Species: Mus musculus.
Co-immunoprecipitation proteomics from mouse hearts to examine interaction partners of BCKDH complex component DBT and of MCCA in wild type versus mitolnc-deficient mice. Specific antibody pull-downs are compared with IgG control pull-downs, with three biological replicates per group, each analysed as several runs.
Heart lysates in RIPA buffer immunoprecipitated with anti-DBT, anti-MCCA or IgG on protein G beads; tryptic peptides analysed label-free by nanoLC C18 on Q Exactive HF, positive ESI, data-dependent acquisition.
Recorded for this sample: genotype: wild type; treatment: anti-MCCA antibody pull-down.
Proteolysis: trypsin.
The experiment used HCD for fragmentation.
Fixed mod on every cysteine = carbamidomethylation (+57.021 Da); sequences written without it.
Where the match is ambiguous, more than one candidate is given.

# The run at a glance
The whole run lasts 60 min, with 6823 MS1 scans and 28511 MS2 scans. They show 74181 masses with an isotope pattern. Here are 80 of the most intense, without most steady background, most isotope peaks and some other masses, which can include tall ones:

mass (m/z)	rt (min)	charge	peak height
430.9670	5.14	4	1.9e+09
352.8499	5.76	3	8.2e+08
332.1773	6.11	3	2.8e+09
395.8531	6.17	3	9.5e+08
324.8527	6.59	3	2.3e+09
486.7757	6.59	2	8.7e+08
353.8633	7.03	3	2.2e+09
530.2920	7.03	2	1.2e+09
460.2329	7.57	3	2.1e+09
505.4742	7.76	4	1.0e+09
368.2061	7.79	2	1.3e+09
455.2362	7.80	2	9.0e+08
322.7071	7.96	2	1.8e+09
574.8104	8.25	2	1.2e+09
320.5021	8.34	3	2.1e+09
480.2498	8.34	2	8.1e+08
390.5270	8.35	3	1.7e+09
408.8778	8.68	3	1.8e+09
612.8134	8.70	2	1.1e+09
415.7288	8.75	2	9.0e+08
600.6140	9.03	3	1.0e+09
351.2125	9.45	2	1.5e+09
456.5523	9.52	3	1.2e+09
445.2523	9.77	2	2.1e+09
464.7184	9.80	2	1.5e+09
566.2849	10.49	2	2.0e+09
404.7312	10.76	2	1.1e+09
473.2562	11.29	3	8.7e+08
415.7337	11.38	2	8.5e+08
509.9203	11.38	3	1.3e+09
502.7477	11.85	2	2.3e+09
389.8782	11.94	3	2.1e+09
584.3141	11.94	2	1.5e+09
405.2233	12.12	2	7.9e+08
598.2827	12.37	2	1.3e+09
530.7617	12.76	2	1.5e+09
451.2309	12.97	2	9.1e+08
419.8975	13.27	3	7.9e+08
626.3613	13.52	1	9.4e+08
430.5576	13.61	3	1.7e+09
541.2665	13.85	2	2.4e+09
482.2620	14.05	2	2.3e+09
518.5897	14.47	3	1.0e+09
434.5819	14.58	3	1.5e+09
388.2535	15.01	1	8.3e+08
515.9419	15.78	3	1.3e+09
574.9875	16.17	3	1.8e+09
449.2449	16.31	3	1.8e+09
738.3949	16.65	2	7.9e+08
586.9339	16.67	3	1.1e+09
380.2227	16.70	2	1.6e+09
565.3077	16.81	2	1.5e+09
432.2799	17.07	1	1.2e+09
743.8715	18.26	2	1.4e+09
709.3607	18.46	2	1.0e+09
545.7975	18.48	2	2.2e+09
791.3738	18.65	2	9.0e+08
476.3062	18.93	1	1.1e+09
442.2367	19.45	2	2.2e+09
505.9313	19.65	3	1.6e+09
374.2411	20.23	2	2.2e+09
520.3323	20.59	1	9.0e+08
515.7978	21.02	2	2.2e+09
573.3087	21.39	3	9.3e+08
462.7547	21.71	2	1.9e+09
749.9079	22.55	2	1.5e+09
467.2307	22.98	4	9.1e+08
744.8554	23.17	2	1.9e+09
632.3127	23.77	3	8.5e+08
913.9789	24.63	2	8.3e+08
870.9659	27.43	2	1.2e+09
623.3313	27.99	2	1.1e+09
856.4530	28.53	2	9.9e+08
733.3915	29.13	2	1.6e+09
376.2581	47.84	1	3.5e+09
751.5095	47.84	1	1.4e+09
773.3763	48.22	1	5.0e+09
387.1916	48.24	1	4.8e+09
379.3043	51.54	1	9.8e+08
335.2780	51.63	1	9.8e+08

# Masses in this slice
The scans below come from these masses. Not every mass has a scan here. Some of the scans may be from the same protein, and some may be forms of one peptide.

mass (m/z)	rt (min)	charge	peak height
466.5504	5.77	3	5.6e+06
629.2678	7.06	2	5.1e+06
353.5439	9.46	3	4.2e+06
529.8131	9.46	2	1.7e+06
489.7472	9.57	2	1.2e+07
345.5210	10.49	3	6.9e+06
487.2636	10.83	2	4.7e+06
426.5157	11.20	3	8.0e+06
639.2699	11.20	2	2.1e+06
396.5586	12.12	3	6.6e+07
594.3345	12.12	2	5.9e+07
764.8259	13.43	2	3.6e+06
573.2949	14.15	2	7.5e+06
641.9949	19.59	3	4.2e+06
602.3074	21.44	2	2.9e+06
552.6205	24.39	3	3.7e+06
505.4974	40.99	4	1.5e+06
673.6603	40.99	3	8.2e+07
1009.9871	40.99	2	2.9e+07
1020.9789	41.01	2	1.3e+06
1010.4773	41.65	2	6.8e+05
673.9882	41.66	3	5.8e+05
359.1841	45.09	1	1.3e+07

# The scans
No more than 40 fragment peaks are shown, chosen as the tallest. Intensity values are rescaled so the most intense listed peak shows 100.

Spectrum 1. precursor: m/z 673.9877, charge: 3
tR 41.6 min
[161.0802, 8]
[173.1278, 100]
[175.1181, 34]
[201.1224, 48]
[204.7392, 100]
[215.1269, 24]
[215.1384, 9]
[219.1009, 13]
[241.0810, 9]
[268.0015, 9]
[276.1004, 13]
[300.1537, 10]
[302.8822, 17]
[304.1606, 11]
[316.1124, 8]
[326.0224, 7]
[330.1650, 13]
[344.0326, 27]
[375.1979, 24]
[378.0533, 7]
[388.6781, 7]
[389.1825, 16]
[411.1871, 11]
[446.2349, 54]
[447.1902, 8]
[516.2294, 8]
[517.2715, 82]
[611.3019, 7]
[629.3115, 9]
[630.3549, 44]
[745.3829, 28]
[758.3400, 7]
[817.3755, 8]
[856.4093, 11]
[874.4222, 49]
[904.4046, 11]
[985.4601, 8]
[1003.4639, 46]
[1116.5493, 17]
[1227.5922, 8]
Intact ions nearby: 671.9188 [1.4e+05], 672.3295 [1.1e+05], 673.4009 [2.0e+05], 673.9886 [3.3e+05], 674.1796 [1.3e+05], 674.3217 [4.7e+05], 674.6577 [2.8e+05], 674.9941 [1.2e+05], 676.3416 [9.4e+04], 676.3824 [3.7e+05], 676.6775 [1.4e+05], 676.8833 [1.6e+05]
Fragment assignments: 175.1181 = y1 +R; 304.1606 = y2 +E; 375.1979 = y3 +A; 446.2349 = y4 +A; 517.2715 = y5 +A; 630.3549 = y6 +L; 745.3829 = y7 +D; 874.4222 = y8 +E; 1003.4639 = y9 +Q(deam); 1116.5493 = y10 +L; 201.1224 = b2 +SL; 330.1650 = b3 +E; 516.2294 = b5 +AD; 629.3115 = b6 +L; 904.4046 = b8 +M(ox)Q; 856.4093 = y8-H2O; 985.4601 = y9-H2O; 1227.5922 = y11-NH3; 611.3019 = b6-H2O; 758.3400 = b7-H2O; 173.1278 = a2; 276.1004 = internal M(ox)Q; 300.1537 = internal ADL; 316.1124 = internal EAD; 389.1825 = internal LM(ox)Q; 447.1902 = internal ADLM(ox)
Best hit: SLEADLM(ox)QLQ(deam)EDLAAAER
Reliability: 0.99

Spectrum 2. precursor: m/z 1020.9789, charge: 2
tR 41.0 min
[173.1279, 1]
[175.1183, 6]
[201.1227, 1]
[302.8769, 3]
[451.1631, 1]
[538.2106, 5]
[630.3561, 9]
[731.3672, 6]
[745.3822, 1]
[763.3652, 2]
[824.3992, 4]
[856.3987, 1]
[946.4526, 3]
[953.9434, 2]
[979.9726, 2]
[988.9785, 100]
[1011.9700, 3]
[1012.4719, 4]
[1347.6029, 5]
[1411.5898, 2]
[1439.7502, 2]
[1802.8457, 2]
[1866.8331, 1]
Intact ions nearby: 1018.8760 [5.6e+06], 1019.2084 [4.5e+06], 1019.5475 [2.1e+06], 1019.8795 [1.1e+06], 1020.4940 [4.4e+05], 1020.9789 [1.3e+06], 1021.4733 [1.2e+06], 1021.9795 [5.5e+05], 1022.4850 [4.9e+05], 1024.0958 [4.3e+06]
Fragment assignments: 175.1183 = y1 +R; 630.3561 = y6; 745.3822 = y7 +D; 856.3987 = y15 2+; 201.1227 = b2 +SL; 538.2106 = b5 +EAD(na); 1411.5898 = b12; 1866.8331 = b17; 1439.7502 = y13-CH4SO; 824.3992 = y15-CH4SO 2+; 1347.6029 = b12-CH4SO; 1802.8457 = b17-CH4SO; 173.1279 = a2; 988.9785 = p-CH4SO 2+; 1011.9700 = p-H2O 2+; 1012.4719 = p-NH3 2+
Best hit: SLEADLM(ox)QLQEDLAAAER + a sodium ion in place of a proton (+21.982 Da) (site open)
Reliability: 0.40

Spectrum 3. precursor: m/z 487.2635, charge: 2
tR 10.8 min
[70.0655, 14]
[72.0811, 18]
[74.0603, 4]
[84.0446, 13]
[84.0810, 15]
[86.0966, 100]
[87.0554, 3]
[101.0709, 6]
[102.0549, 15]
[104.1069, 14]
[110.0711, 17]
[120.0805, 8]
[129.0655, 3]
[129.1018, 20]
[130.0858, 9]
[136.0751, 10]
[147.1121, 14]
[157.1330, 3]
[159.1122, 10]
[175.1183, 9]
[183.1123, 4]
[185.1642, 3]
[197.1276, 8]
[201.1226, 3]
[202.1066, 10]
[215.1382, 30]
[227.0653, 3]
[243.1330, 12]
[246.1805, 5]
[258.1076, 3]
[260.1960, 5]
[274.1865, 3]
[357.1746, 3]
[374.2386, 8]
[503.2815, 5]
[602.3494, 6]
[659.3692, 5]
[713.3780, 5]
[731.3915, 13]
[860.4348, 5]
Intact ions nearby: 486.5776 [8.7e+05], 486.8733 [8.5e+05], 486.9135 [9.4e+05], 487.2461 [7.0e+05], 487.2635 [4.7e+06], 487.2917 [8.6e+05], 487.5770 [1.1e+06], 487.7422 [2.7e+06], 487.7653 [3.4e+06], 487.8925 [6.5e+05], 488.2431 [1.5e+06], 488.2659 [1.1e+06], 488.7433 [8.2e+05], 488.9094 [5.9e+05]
Fragment assignments: 147.1121 = y1 +K; 246.1805 = y2 +V; 374.2386 = y4 +GA; 503.2815 = y5 +E; 602.3494 = y6 +V; 731.3915 = y7 +E; 860.4348 = y8 +Q(deam); 243.1330 = b2 +LQ(deam); 129.1018 = y1-H2O; 130.0858 = y1-NH3; 713.3780 = y7-H2O; 215.1382 = a2; 101.0709 = internal GA-CO; 129.0655 = internal GA; 258.1076 = internal EGA; 357.1746 = internal VEGA; 72.0811 = imm V; 84.0446 = imm E-H2O; 84.0810 = imm K-NH3; 86.0966 = imm L/I; 102.0549 = imm E
Best hit: LQ(deam)EVEGAVK
Reliability: 0.99

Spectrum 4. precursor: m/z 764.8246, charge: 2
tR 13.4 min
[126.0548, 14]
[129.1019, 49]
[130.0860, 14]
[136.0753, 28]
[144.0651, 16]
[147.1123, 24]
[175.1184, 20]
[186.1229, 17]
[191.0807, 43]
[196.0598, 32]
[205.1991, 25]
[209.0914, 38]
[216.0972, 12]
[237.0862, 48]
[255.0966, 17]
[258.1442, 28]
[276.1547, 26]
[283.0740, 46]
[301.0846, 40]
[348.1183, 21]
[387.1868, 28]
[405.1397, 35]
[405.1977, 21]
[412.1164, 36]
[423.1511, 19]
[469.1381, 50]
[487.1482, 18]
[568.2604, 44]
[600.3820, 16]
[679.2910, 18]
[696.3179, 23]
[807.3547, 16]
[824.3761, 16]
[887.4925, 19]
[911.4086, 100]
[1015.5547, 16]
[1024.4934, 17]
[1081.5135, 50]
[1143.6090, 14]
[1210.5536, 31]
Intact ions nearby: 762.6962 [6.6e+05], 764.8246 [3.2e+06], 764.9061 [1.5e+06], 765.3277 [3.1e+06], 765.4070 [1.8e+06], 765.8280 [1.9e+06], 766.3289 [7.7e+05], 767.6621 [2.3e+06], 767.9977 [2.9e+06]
Fragment assignments: 147.1123 = y1 +K; 276.1547 = y2 +E; 405.1977 = y3 +E; 568.2604 = y4 +Y; 696.3179 = y5 +Q; 824.3761 = y6 +Q; 911.4086 = y7 +S; 1024.4934 = y8 +L; 1081.5135 = y9 +G; 1210.5536 = y10 +E; 129.1019 = y1-H2O; 130.0860 = y1-NH3; 258.1442 = y2-H2O; 387.1868 = y3-H2O; 807.3547 = y6-NH3; 255.0966 = b2-CH4SO; 301.0846 = b2-H2O; 487.1482 = b4-H2O; 144.0651 = a1; 216.0972 = internal SQ; 136.0753 = imm Y
Best hit: (ac)-EM(ox)EGLSQQYEEK
Reliability: 0.70

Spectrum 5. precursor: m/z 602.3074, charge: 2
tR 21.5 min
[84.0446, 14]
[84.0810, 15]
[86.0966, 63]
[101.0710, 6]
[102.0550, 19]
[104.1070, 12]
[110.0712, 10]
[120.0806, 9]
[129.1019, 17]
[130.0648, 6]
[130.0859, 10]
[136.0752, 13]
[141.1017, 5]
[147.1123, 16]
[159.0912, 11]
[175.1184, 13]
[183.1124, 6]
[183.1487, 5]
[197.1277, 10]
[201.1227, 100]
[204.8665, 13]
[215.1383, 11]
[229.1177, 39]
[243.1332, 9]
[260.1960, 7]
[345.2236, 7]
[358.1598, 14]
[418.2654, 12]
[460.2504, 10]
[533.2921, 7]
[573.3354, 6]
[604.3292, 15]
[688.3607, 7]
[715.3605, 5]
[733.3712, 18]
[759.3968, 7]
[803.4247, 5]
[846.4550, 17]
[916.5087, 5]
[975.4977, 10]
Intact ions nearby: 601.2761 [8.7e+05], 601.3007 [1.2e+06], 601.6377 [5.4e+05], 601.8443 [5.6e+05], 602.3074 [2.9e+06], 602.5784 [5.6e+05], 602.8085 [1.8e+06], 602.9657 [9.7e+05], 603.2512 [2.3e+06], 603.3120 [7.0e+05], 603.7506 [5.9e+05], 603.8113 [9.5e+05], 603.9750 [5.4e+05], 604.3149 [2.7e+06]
Fragment assignments: 147.1123 = y1 +K; 260.1960 = y2 +I; 418.2654 = y4 +SA; 533.2921 = y5 +D; 604.3292 = y6 +A; 733.3712 = y7 +Q(deam); 846.4550 = y8 +L; 975.4977 = y9 +E; 229.1177 = b2 +DL; 358.1598 = b3 +E; 129.1019 = y1-H2O; 130.0859 = y1-NH3; 715.3605 = y7-H2O; 201.1227 = a2; 215.1383 = internal LE-CO; 243.1332 = internal LE; 84.0446 = imm E-H2O; 84.0810 = imm K-NH3; 86.0966 = imm L/I; 102.0550 = imm E
Best hit: DLELQ(deam)ADSAIK
Reliability: 0.99

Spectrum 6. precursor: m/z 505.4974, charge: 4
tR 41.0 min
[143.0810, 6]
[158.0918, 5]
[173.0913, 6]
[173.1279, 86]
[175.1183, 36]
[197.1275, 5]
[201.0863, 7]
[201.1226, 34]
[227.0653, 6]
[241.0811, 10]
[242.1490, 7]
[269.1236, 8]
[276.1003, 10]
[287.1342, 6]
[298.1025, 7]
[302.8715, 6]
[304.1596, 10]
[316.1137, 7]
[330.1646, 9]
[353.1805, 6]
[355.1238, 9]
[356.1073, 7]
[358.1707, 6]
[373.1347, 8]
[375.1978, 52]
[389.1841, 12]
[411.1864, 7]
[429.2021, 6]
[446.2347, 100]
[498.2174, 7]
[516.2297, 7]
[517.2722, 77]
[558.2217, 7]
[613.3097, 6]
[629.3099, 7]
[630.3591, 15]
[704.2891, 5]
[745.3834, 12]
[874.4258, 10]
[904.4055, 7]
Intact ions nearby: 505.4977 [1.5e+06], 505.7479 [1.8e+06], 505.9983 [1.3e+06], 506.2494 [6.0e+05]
Compared with scan 1, this peptide measures about 0.98 Da lighter. The peaks in common include that scan's y1, y2, y3, y4, y5, y6, y7 and y8.
Fragment assignments: 175.1183 = y1 +R; 304.1596 = y2 +E; 375.1978 = y3 +A; 446.2347 = y4 +A; 517.2722 = y5 +A; 630.3591 = y6 +L; 745.3834 = y7 +D; 874.4258 = y8 +E; 201.1226 = b2 +SL; 330.1646 = b3 +E; 516.2297 = b5 +AD; 629.3099 = b6 +L; 904.4055 = b8 +M(ox)Q; 158.0918 = y1-NH3; 287.1342 = y2-NH3; 358.1707 = y3-NH3; 613.3097 = y11-H2O 2+; 498.2174 = b5-H2O; 173.1279 = a2; 143.0810 = internal AA; 173.0913 = internal EA-CO; 201.0863 = internal EA; 242.1490 = internal QL; 276.1003 = internal M(ox)Q; 298.1025 = internal EAD-H2O; 316.1137 = internal EAD; 355.1238 = internal QED-H2O; 373.1347 = internal QED; 389.1841 = internal LM(ox)Q
Best hit: SLEADLM(ox)QLQEDLAAAER
Reliability: 0.99

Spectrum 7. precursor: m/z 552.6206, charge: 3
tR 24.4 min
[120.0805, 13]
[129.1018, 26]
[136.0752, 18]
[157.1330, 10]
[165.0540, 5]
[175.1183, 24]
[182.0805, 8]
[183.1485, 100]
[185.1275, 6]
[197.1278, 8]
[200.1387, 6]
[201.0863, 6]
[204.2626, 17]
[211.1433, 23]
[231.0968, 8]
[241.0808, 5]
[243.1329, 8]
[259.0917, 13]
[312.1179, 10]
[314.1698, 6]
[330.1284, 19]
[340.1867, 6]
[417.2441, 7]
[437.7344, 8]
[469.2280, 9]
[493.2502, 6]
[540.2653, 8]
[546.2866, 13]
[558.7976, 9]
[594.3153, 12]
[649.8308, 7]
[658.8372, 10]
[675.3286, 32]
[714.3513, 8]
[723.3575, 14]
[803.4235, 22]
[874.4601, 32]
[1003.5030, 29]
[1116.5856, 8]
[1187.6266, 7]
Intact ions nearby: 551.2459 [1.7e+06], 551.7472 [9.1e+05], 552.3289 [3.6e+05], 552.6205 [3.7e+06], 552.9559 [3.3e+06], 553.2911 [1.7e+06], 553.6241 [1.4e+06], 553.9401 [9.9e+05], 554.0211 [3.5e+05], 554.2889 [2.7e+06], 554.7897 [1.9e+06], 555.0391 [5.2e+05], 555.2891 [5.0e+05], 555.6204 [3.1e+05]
Fragment assignments: 175.1183 = y1 +R; 417.2441 = y3 +LE; 546.2866 = y4 +E; 675.3286 = y5 +E; 803.4235 = y6 +K; 874.4601 = y7 +A; 437.7344 = y7 2+; 1003.5030 = y8 +E; 1116.5856 = y9 +L; 558.7976 = y9 2+; 1187.6266 = y10 +A; 594.3153 = y10 2+; 658.8372 = y11 2+ +E; 723.3575 = y12 2+ +E; 211.1433 = b2 +(+26)-AL; 340.1867 = b3 +E; 469.2280 = b4 +E; 540.2653 = b5 +A; 493.2502 = y8-H2O 2+; 649.8308 = y11-H2O 2+; 714.3513 = y12-H2O 2+; 183.1485 = a2; 157.1330 = internal AL-CO; 185.1275 = internal AL; 200.1387 = internal AK; 201.0863 = internal EA; 231.0968 = internal EE-CO; 241.0808 = internal EE-H2O; 243.1329 = internal LE; 259.0917 = internal EE; 312.1179 = internal EEA-H2O; 314.1698 = internal EAL; 330.1284 = internal EEA
Best hit: (+26)-ALEEALEAKEELER
Reliability: 0.80

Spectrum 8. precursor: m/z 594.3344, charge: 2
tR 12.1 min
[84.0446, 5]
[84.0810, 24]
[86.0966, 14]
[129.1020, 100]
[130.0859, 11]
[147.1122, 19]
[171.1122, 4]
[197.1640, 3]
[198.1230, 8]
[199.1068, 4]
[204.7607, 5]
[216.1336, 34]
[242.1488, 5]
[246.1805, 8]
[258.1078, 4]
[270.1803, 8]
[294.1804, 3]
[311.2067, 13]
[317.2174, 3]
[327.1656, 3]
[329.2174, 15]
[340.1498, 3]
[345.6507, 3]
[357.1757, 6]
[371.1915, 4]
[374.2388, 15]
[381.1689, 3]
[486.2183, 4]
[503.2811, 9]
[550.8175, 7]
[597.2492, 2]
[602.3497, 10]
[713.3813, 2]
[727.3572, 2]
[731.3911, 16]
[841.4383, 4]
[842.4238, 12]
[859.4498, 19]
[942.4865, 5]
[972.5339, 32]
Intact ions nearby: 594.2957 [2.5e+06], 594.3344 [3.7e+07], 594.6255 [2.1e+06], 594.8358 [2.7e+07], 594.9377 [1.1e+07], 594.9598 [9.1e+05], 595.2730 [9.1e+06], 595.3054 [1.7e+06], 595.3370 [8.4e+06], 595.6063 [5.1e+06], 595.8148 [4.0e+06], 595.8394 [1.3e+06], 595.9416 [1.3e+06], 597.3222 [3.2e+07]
Relative to scan 3, this peptide measures about 214.14 Da heavier. The peaks in common include that scan's y1, y2, y4, y5, y6 and y7.
Fragment assignments: 147.1122 = y1 +K; 246.1805 = y2 +V; 317.2174 = y3 +A; 374.2388 = y4 +G; 503.2811 = y5 +E; 602.3497 = y6 +V; 731.3911 = y7 +E; 859.4498 = y8 +Q; 972.5339 = y9 +L; 550.8175 = y10 2+ +K; 216.1336 = b2 +SK; 329.2174 = b3 +L; 942.4865 = b9; 129.1020 = y1-H2O; 130.0859 = y1-NH3; 713.3813 = y7-H2O; 841.4383 = y8-H2O; 842.4238 = y8-NH3; 198.1230 = b2-H2O; 199.1068 = b2-NH3; 311.2067 = b3-H2O; 171.1122 = internal AV; 242.1488 = internal LQ; 258.1078 = internal QE; 357.1757 = internal QEV; 371.1915 = internal LQE; 486.2183 = internal QEVE; 84.0446 = imm E-H2O; 84.0810 = imm K-NH3; 86.0966 = imm L/I
Best hit: SKLQEVEGAVK
Reliability: 0.99

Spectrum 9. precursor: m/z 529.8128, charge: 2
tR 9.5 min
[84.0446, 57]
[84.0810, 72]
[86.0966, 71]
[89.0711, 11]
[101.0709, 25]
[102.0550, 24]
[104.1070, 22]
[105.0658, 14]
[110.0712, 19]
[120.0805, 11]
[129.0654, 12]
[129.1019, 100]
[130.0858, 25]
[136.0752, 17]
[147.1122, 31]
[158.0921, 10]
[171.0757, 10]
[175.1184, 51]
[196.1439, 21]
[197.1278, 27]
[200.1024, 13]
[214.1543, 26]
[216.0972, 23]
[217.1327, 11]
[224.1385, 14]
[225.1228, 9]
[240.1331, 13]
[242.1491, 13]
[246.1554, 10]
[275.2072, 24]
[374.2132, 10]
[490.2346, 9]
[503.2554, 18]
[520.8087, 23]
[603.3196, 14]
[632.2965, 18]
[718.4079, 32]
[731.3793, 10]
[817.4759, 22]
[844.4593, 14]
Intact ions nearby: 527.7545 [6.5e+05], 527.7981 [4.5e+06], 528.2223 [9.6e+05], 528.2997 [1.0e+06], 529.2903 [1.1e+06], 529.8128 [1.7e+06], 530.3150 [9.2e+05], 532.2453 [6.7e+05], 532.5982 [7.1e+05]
Fragment assignments: 147.1122 = y1 +K; 275.2072 = y2 +K; 718.4079 = y6; 817.4759 = y7 +V; 242.1491 = b2 +QI; 129.1019 = y1-H2O; 130.0858 = y1-NH3; 224.1385 = b2-H2O; 225.1228 = b2-NH3; 101.0709 = a1; 214.1543 = a2; 520.8087 = p-H2O 2+; 84.0446 = imm E-H2O; 84.0810 = imm K-NH3; 86.0966 = imm L/I; 102.0550 = imm E
Best hit: QIVSNLEKK
Reliability: 0.50
Alternatives: QLVSNLEKK (prob. 0.50)
The sequence fits with Ile and with Leu.
Probably mixed in: SQLQISNNR [z=2] - 175.1184 = y1; 216.0972 = b2; 490.2346 = y4; 603.3196 = y5; 731.3793 = y6; 844.4593 = y7

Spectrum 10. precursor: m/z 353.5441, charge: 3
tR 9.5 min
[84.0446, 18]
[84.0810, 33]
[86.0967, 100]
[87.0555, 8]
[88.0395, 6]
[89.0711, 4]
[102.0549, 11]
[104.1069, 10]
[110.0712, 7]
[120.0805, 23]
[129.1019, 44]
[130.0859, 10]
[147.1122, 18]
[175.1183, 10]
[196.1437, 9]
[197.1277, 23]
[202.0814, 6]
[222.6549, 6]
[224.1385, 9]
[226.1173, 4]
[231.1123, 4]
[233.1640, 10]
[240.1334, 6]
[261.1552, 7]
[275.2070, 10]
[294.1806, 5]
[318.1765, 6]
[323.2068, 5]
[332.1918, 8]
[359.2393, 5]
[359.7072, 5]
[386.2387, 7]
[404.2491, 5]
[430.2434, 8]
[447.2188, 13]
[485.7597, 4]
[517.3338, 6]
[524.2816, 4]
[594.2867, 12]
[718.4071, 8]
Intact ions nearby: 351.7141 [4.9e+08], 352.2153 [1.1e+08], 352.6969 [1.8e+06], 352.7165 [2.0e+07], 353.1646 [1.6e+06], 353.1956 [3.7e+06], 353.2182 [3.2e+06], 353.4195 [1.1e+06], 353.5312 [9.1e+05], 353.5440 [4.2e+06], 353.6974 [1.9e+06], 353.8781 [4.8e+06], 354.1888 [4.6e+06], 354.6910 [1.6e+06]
Fragment assignments: 147.1122 = y1 +K; 275.2070 = y2 +K; 404.2491 = y3 +E; 517.3338 = y4 +L; 718.4071 = y6 +SN; 359.7072 = y6 2+; 129.1019 = y1-H2O; 130.0859 = y1-NH3; 386.2387 = y3-H2O; 224.1385 = b2-H2O; 323.2068 = b3-H2O; 524.2816 = b5-H2O; 84.0446 = imm E-H2O; 84.0810 = imm K-NH3; 86.0967 = imm L/I; 87.0555 = imm N; 102.0549 = imm E
Best hit: QIVSNLEKK
Reliability: 0.50
Alternatives: QLVSNLEKK (prob. 0.50)
The sequence fits with Ile and with Leu.

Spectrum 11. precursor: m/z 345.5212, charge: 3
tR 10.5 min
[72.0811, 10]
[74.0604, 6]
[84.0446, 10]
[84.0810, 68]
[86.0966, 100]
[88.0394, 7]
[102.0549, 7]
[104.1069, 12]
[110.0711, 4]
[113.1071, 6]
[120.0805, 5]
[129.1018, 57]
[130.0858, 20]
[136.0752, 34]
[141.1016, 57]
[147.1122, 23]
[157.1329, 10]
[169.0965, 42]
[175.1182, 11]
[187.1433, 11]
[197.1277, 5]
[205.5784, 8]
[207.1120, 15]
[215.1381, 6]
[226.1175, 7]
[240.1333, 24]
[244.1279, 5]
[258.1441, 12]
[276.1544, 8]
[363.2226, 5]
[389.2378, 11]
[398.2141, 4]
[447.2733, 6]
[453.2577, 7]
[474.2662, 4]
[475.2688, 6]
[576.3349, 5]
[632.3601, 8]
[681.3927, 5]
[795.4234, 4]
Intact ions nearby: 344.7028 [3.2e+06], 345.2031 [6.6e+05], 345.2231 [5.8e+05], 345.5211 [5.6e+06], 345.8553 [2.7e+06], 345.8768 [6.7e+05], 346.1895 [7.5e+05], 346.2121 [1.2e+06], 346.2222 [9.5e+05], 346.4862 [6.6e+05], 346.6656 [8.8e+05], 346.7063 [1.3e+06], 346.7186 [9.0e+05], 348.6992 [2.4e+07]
Fragment assignments: 147.1122 = y1 +K; 74.0604 = y1 2+; 276.1544 = y2 +E; 389.2378 = y3 +L; 632.3601 = y5 +DK; 795.4234 = y6 +Y; 398.2141 = y6 2+; 169.0965 = b2 +(+26)-AA; 240.1333 = b3 +A; 129.1018 = y1-H2O; 130.0858 = y1-NH3; 258.1441 = y2-H2O; 141.1016 = a2; 244.1279 = internal DK; 84.0446 = imm E-H2O; 84.0810 = imm K-NH3; 86.0966 = imm L/I; 88.0394 = imm D; 102.0549 = imm E; 136.0752 = imm Y
Best hit: (+26)-AAAYDKLEK
Reliability: 0.80

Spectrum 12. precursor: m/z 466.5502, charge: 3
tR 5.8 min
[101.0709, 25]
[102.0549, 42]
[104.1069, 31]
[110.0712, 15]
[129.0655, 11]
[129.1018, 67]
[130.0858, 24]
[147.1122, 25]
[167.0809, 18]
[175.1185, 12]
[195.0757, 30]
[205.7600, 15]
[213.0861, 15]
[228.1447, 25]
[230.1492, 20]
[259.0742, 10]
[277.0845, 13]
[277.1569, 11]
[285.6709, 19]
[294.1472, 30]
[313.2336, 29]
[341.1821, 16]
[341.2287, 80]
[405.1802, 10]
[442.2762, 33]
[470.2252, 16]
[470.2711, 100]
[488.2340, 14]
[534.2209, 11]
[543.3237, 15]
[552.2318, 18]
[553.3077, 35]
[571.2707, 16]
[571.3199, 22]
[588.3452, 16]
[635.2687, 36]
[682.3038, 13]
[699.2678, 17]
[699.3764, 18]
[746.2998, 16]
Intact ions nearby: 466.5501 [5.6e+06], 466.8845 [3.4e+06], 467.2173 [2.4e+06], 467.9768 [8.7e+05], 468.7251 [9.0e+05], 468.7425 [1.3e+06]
Fragment assignments: 147.1122 = y1 +K; 294.1472 = y2 +M(ox); 552.2318 = y4 +EE; 699.2678 = y5 +M(ox); 228.1447 = b2 +RA; 341.2287 = b3 +L; 470.2711 = b4 +E; 571.3199 = b5 +T; 699.3764 = b6 +Q; 488.2340 = b8 2+ +M(ox)E; 129.1018 = y1-H2O; 130.0858 = y1-NH3; 230.1492 = y2-CH4SO; 405.1802 = y3-H2O; 534.2209 = y4-H2O; 635.2687 = y5-CH4SO; 553.3077 = b5-H2O; 277.1569 = b5-H2O 2+; 313.2336 = a3; 442.2762 = a4; 543.3237 = a5; 259.0742 = internal M(ox)E-H2O; 277.0845 = internal M(ox)E; 101.0709 = imm Q; 102.0549 = imm E
Best hit: RALETQM(ox)EEM(ox)K
Reliability: 0.99

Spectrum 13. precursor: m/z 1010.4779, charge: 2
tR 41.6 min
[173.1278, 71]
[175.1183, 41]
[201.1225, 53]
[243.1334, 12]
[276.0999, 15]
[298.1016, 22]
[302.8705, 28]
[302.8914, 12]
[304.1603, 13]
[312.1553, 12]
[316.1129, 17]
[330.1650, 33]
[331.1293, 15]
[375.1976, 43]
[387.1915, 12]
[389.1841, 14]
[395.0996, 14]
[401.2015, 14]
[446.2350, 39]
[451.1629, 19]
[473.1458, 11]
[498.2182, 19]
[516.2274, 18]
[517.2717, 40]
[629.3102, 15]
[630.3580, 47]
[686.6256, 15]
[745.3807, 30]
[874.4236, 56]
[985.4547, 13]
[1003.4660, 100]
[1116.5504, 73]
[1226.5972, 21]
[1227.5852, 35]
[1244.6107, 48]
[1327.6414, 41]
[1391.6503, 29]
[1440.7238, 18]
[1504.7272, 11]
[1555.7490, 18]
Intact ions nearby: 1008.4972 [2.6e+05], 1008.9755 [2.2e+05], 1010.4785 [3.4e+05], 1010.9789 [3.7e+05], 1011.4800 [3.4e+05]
The same neutral mass as scan 1, at another charge and at about the same time. The peaks in common include scan 1's y3, y4, y5, y6, y7, y8, y9 and y10.
Fragment assignments: 175.1183 = y1 +R; 304.1603 = y2 +E; 375.1976 = y3 +A; 446.2350 = y4 +A; 517.2717 = y5 +A; 630.3580 = y6 +L; 745.3807 = y7 +D; 874.4236 = y8 +E; 1003.4660 = y9 +Q(deam); 1116.5504 = y10 +L; 1244.6107 = y11 +Q; 1391.6503 = y12 +M(ox); 1504.7272 = y13 +L; 201.1225 = b2 +SL; 330.1650 = b3 +E; 401.2015 = b4 +A; 516.2274 = b5 +D; 629.3102 = b6 +L; 985.4547 = y9-H2O; 1226.5972 = y11-H2O; 1227.5852 = y11-NH3; 1327.6414 = y12-CH4SO; 1440.7238 = y13-CH4SO; 1555.7490 = y14-CH4SO; 312.1553 = b3-H2O; 498.2182 = b5-H2O; 173.1278 = a2; 243.1334 = internal LE; 276.0999 = internal M(ox)Q; 298.1016 = internal EAD-H2O; 316.1129 = internal EAD; 389.1841 = internal LM(ox)Q
Best hit: SLEADLM(ox)QLQ(deam)EDLAAAER
Reliability: 0.99

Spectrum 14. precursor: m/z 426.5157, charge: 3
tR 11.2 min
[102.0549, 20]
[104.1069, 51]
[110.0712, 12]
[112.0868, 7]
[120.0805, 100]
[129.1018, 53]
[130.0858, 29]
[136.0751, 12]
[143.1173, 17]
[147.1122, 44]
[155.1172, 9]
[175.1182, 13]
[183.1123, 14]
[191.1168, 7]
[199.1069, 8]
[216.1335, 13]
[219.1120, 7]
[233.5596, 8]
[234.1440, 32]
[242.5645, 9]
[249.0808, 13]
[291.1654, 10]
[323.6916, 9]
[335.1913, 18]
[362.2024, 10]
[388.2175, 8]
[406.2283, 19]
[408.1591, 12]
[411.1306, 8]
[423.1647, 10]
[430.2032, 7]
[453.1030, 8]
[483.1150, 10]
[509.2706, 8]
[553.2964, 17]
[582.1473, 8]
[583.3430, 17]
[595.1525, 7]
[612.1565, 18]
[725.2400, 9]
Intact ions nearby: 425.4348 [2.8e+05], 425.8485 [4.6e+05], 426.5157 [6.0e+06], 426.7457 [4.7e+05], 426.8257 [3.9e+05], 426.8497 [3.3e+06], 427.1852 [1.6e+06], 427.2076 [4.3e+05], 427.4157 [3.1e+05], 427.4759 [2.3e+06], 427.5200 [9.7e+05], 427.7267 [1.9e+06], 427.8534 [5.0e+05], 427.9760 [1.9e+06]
Fragment assignments: 147.1122 = y1 +K; 234.1440 = y2 +S; 335.1913 = y3 +T; 406.2283 = y4 +A; 553.2964 = y5 +F; 483.1150 = b4; 612.1565 = b5 +E; 725.2400 = b6 +I; 129.1018 = y1-H2O; 130.0858 = y1-NH3; 216.1335 = y2-H2O; 388.2175 = y4-H2O; 191.1168 = internal FA-CO; 219.1120 = internal FA; 102.0549 = imm E; 112.0868 = imm R-NH3; 120.0805 = imm F
Best hit: ASRDEIFATSK and an iron(III) ion in place of three protons (+52.911 Da), position not fixed by the fragments
Reliability: 0.90

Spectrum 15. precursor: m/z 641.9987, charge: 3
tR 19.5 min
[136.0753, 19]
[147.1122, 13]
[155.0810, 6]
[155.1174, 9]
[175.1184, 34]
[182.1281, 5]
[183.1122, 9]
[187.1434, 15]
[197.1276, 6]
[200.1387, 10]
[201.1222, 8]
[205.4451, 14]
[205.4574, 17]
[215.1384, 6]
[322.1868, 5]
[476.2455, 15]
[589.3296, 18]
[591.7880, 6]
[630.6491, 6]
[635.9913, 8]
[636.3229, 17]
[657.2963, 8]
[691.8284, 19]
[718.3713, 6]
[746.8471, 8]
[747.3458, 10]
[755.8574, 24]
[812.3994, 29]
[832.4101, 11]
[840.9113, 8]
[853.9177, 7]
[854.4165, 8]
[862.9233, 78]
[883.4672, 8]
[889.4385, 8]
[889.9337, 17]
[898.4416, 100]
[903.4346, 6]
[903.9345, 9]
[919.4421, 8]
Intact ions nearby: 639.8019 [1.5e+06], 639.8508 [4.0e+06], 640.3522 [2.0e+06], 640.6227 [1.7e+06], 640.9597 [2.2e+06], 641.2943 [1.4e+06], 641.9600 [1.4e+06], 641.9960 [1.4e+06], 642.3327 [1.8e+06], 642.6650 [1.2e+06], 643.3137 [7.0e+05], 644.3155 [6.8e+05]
Fragment assignments: 175.1184 = y1 +R; 476.2455 = y4 +ATE; 589.3296 = y5 +L; 718.3713 = y6 +E; 832.4101 = y7 +N; 919.4421 = y8 +S; 691.8284 = y12 2+; 755.8574 = y13 2+ +Q; 812.3994 = y14 2+ +L; 862.9233 = y15 2+ +T; 898.4416 = y16 2+ +A; 200.1387 = b2 +KA; 746.8471 = y13-H2O 2+; 747.3458 = y13-NH3 2+; 853.9177 = y15-H2O 2+; 854.4165 = y15-NH3 2+; 889.4385 = y16-H2O 2+; 889.9337 = y16-NH3 2+; 182.1281 = b2-H2O; 183.1122 = b2-NH3; 635.9913 = p-H2O 3+; 636.3229 = p-NH3 3+; 187.1434 = internal TL-CO; 197.1276 = internal TL-H2O; 201.1222 = internal LS; 215.1384 = internal TL
Best hit: KATLQAEQLSNELATER plus a sodium ion in place of a proton (+21.982 Da), site not determined
Reliability: 0.90

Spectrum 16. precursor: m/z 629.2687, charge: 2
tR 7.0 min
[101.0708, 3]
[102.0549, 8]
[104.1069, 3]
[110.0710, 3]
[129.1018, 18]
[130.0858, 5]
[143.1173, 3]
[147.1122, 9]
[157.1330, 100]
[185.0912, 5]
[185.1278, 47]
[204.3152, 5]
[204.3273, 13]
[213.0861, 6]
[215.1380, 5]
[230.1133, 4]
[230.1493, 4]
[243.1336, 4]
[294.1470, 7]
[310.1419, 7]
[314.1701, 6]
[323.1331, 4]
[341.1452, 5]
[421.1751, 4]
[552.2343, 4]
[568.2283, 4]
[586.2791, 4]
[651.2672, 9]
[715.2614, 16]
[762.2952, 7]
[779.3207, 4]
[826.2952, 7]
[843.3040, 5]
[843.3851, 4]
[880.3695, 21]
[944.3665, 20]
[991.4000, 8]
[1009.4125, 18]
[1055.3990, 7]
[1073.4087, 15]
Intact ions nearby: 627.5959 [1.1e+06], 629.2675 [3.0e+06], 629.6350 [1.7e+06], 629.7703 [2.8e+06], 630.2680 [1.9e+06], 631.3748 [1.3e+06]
Fragment assignments: 147.1122 = y1 +K; 310.1419 = y2 +M(diox); 568.2283 = y4 +EE; 715.2614 = y5 +M(ox); 944.3665 = y7 +TQ; 1073.4087 = y8 +E; 185.1278 = b2 +AL; 314.1701 = b3 +E; 129.1018 = y1-H2O; 130.0858 = y1-NH3; 421.1751 = y3-H2O; 651.2672 = y5-CH4SO; 779.3207 = y6-CH4SO; 826.2952 = y6-NH3; 880.3695 = y7-CH4SO; 1009.4125 = y8-CH4SO; 1055.3990 = y8-H2O; 157.1330 = a2; 215.1380 = internal LE-CO; 230.1133 = internal TQ; 243.1336 = internal LE; 101.0708 = imm Q; 102.0549 = imm E
Best hit: ALETQM(ox)EEM(diox)K
Reliability: 0.90

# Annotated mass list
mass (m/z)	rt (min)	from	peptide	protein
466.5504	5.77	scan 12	RALETQM(ox)EEM(ox)K	Myh11
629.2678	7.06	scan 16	ALETQM(ox)EEM(diox)K	Myh11
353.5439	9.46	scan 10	QIVSNLEKK (I or L uncertain)	Myh11 (or a close relative)
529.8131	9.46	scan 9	QIVSNLEKK (I or L uncertain)	Myh11 (or a close relative)
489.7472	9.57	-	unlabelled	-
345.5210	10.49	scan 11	(+26)-AAAYDKLEK (uncertain)	Myh11, if the peptide is right
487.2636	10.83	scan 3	LQ(deam)EVEGAVK	Myh11
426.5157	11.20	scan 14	ASRDEIFATSK plus an iron(III) ion in place of three protons (+52.911 Da), site not determined	Myh11
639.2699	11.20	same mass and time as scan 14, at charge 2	ASRDEIFATSK with an iron(III) ion in place of three protons (+52.911 Da) (unlocalised)	Myh11
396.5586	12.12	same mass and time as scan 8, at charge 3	SKLQEVEGAVK	Myh11
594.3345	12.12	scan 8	SKLQEVEGAVK	Myh11
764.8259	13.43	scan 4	(ac)-EM(ox)EGLSQQYEEK (uncertain)	Myh11, if the peptide is right
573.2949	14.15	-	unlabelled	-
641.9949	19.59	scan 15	KATLQAEQLSNELATER + a sodium ion in place of a proton (+21.982 Da) (site open)	Myh11
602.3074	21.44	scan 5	DLELQ(deam)ADSAIK	Myh11
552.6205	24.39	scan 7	(+26)-ALEEALEAKEELER (uncertain)	Myh11, if the peptide is right
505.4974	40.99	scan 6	SLEADLM(ox)QLQEDLAAAER	Myh11
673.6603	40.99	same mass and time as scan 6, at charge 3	SLEADLM(ox)QLQEDLAAAER	Myh11
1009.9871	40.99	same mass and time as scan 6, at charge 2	SLEADLM(ox)QLQEDLAAAER	Myh11
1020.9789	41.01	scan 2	SLEADLM(ox)QLQEDLAAAER plus a sodium ion in place of a proton (+21.982 Da), site not determined (only a guess)	Myh11, if the peptide is right
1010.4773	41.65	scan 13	SLEADLM(ox)QLQ(deam)EDLAAAER	Myh11
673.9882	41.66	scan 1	SLEADLM(ox)QLQ(deam)EDLAAAER	Myh11
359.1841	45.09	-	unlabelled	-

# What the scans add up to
- Scans 1, 3, 5, 6, 8, 9, 10, 12, 13, 14, 15 and 16: 9 peptides of Myosin-11 (Myh11, O08638). These scans cover residues 1441-1449, 1535-1545, 1628-1638, 1666-1676, 1684-1701, 1761-1777 and 1799-1809 of its 1972 residues. 1 of the peptides could also come from a close relative. Scans 2, 4, 7 and 11 may belong here too.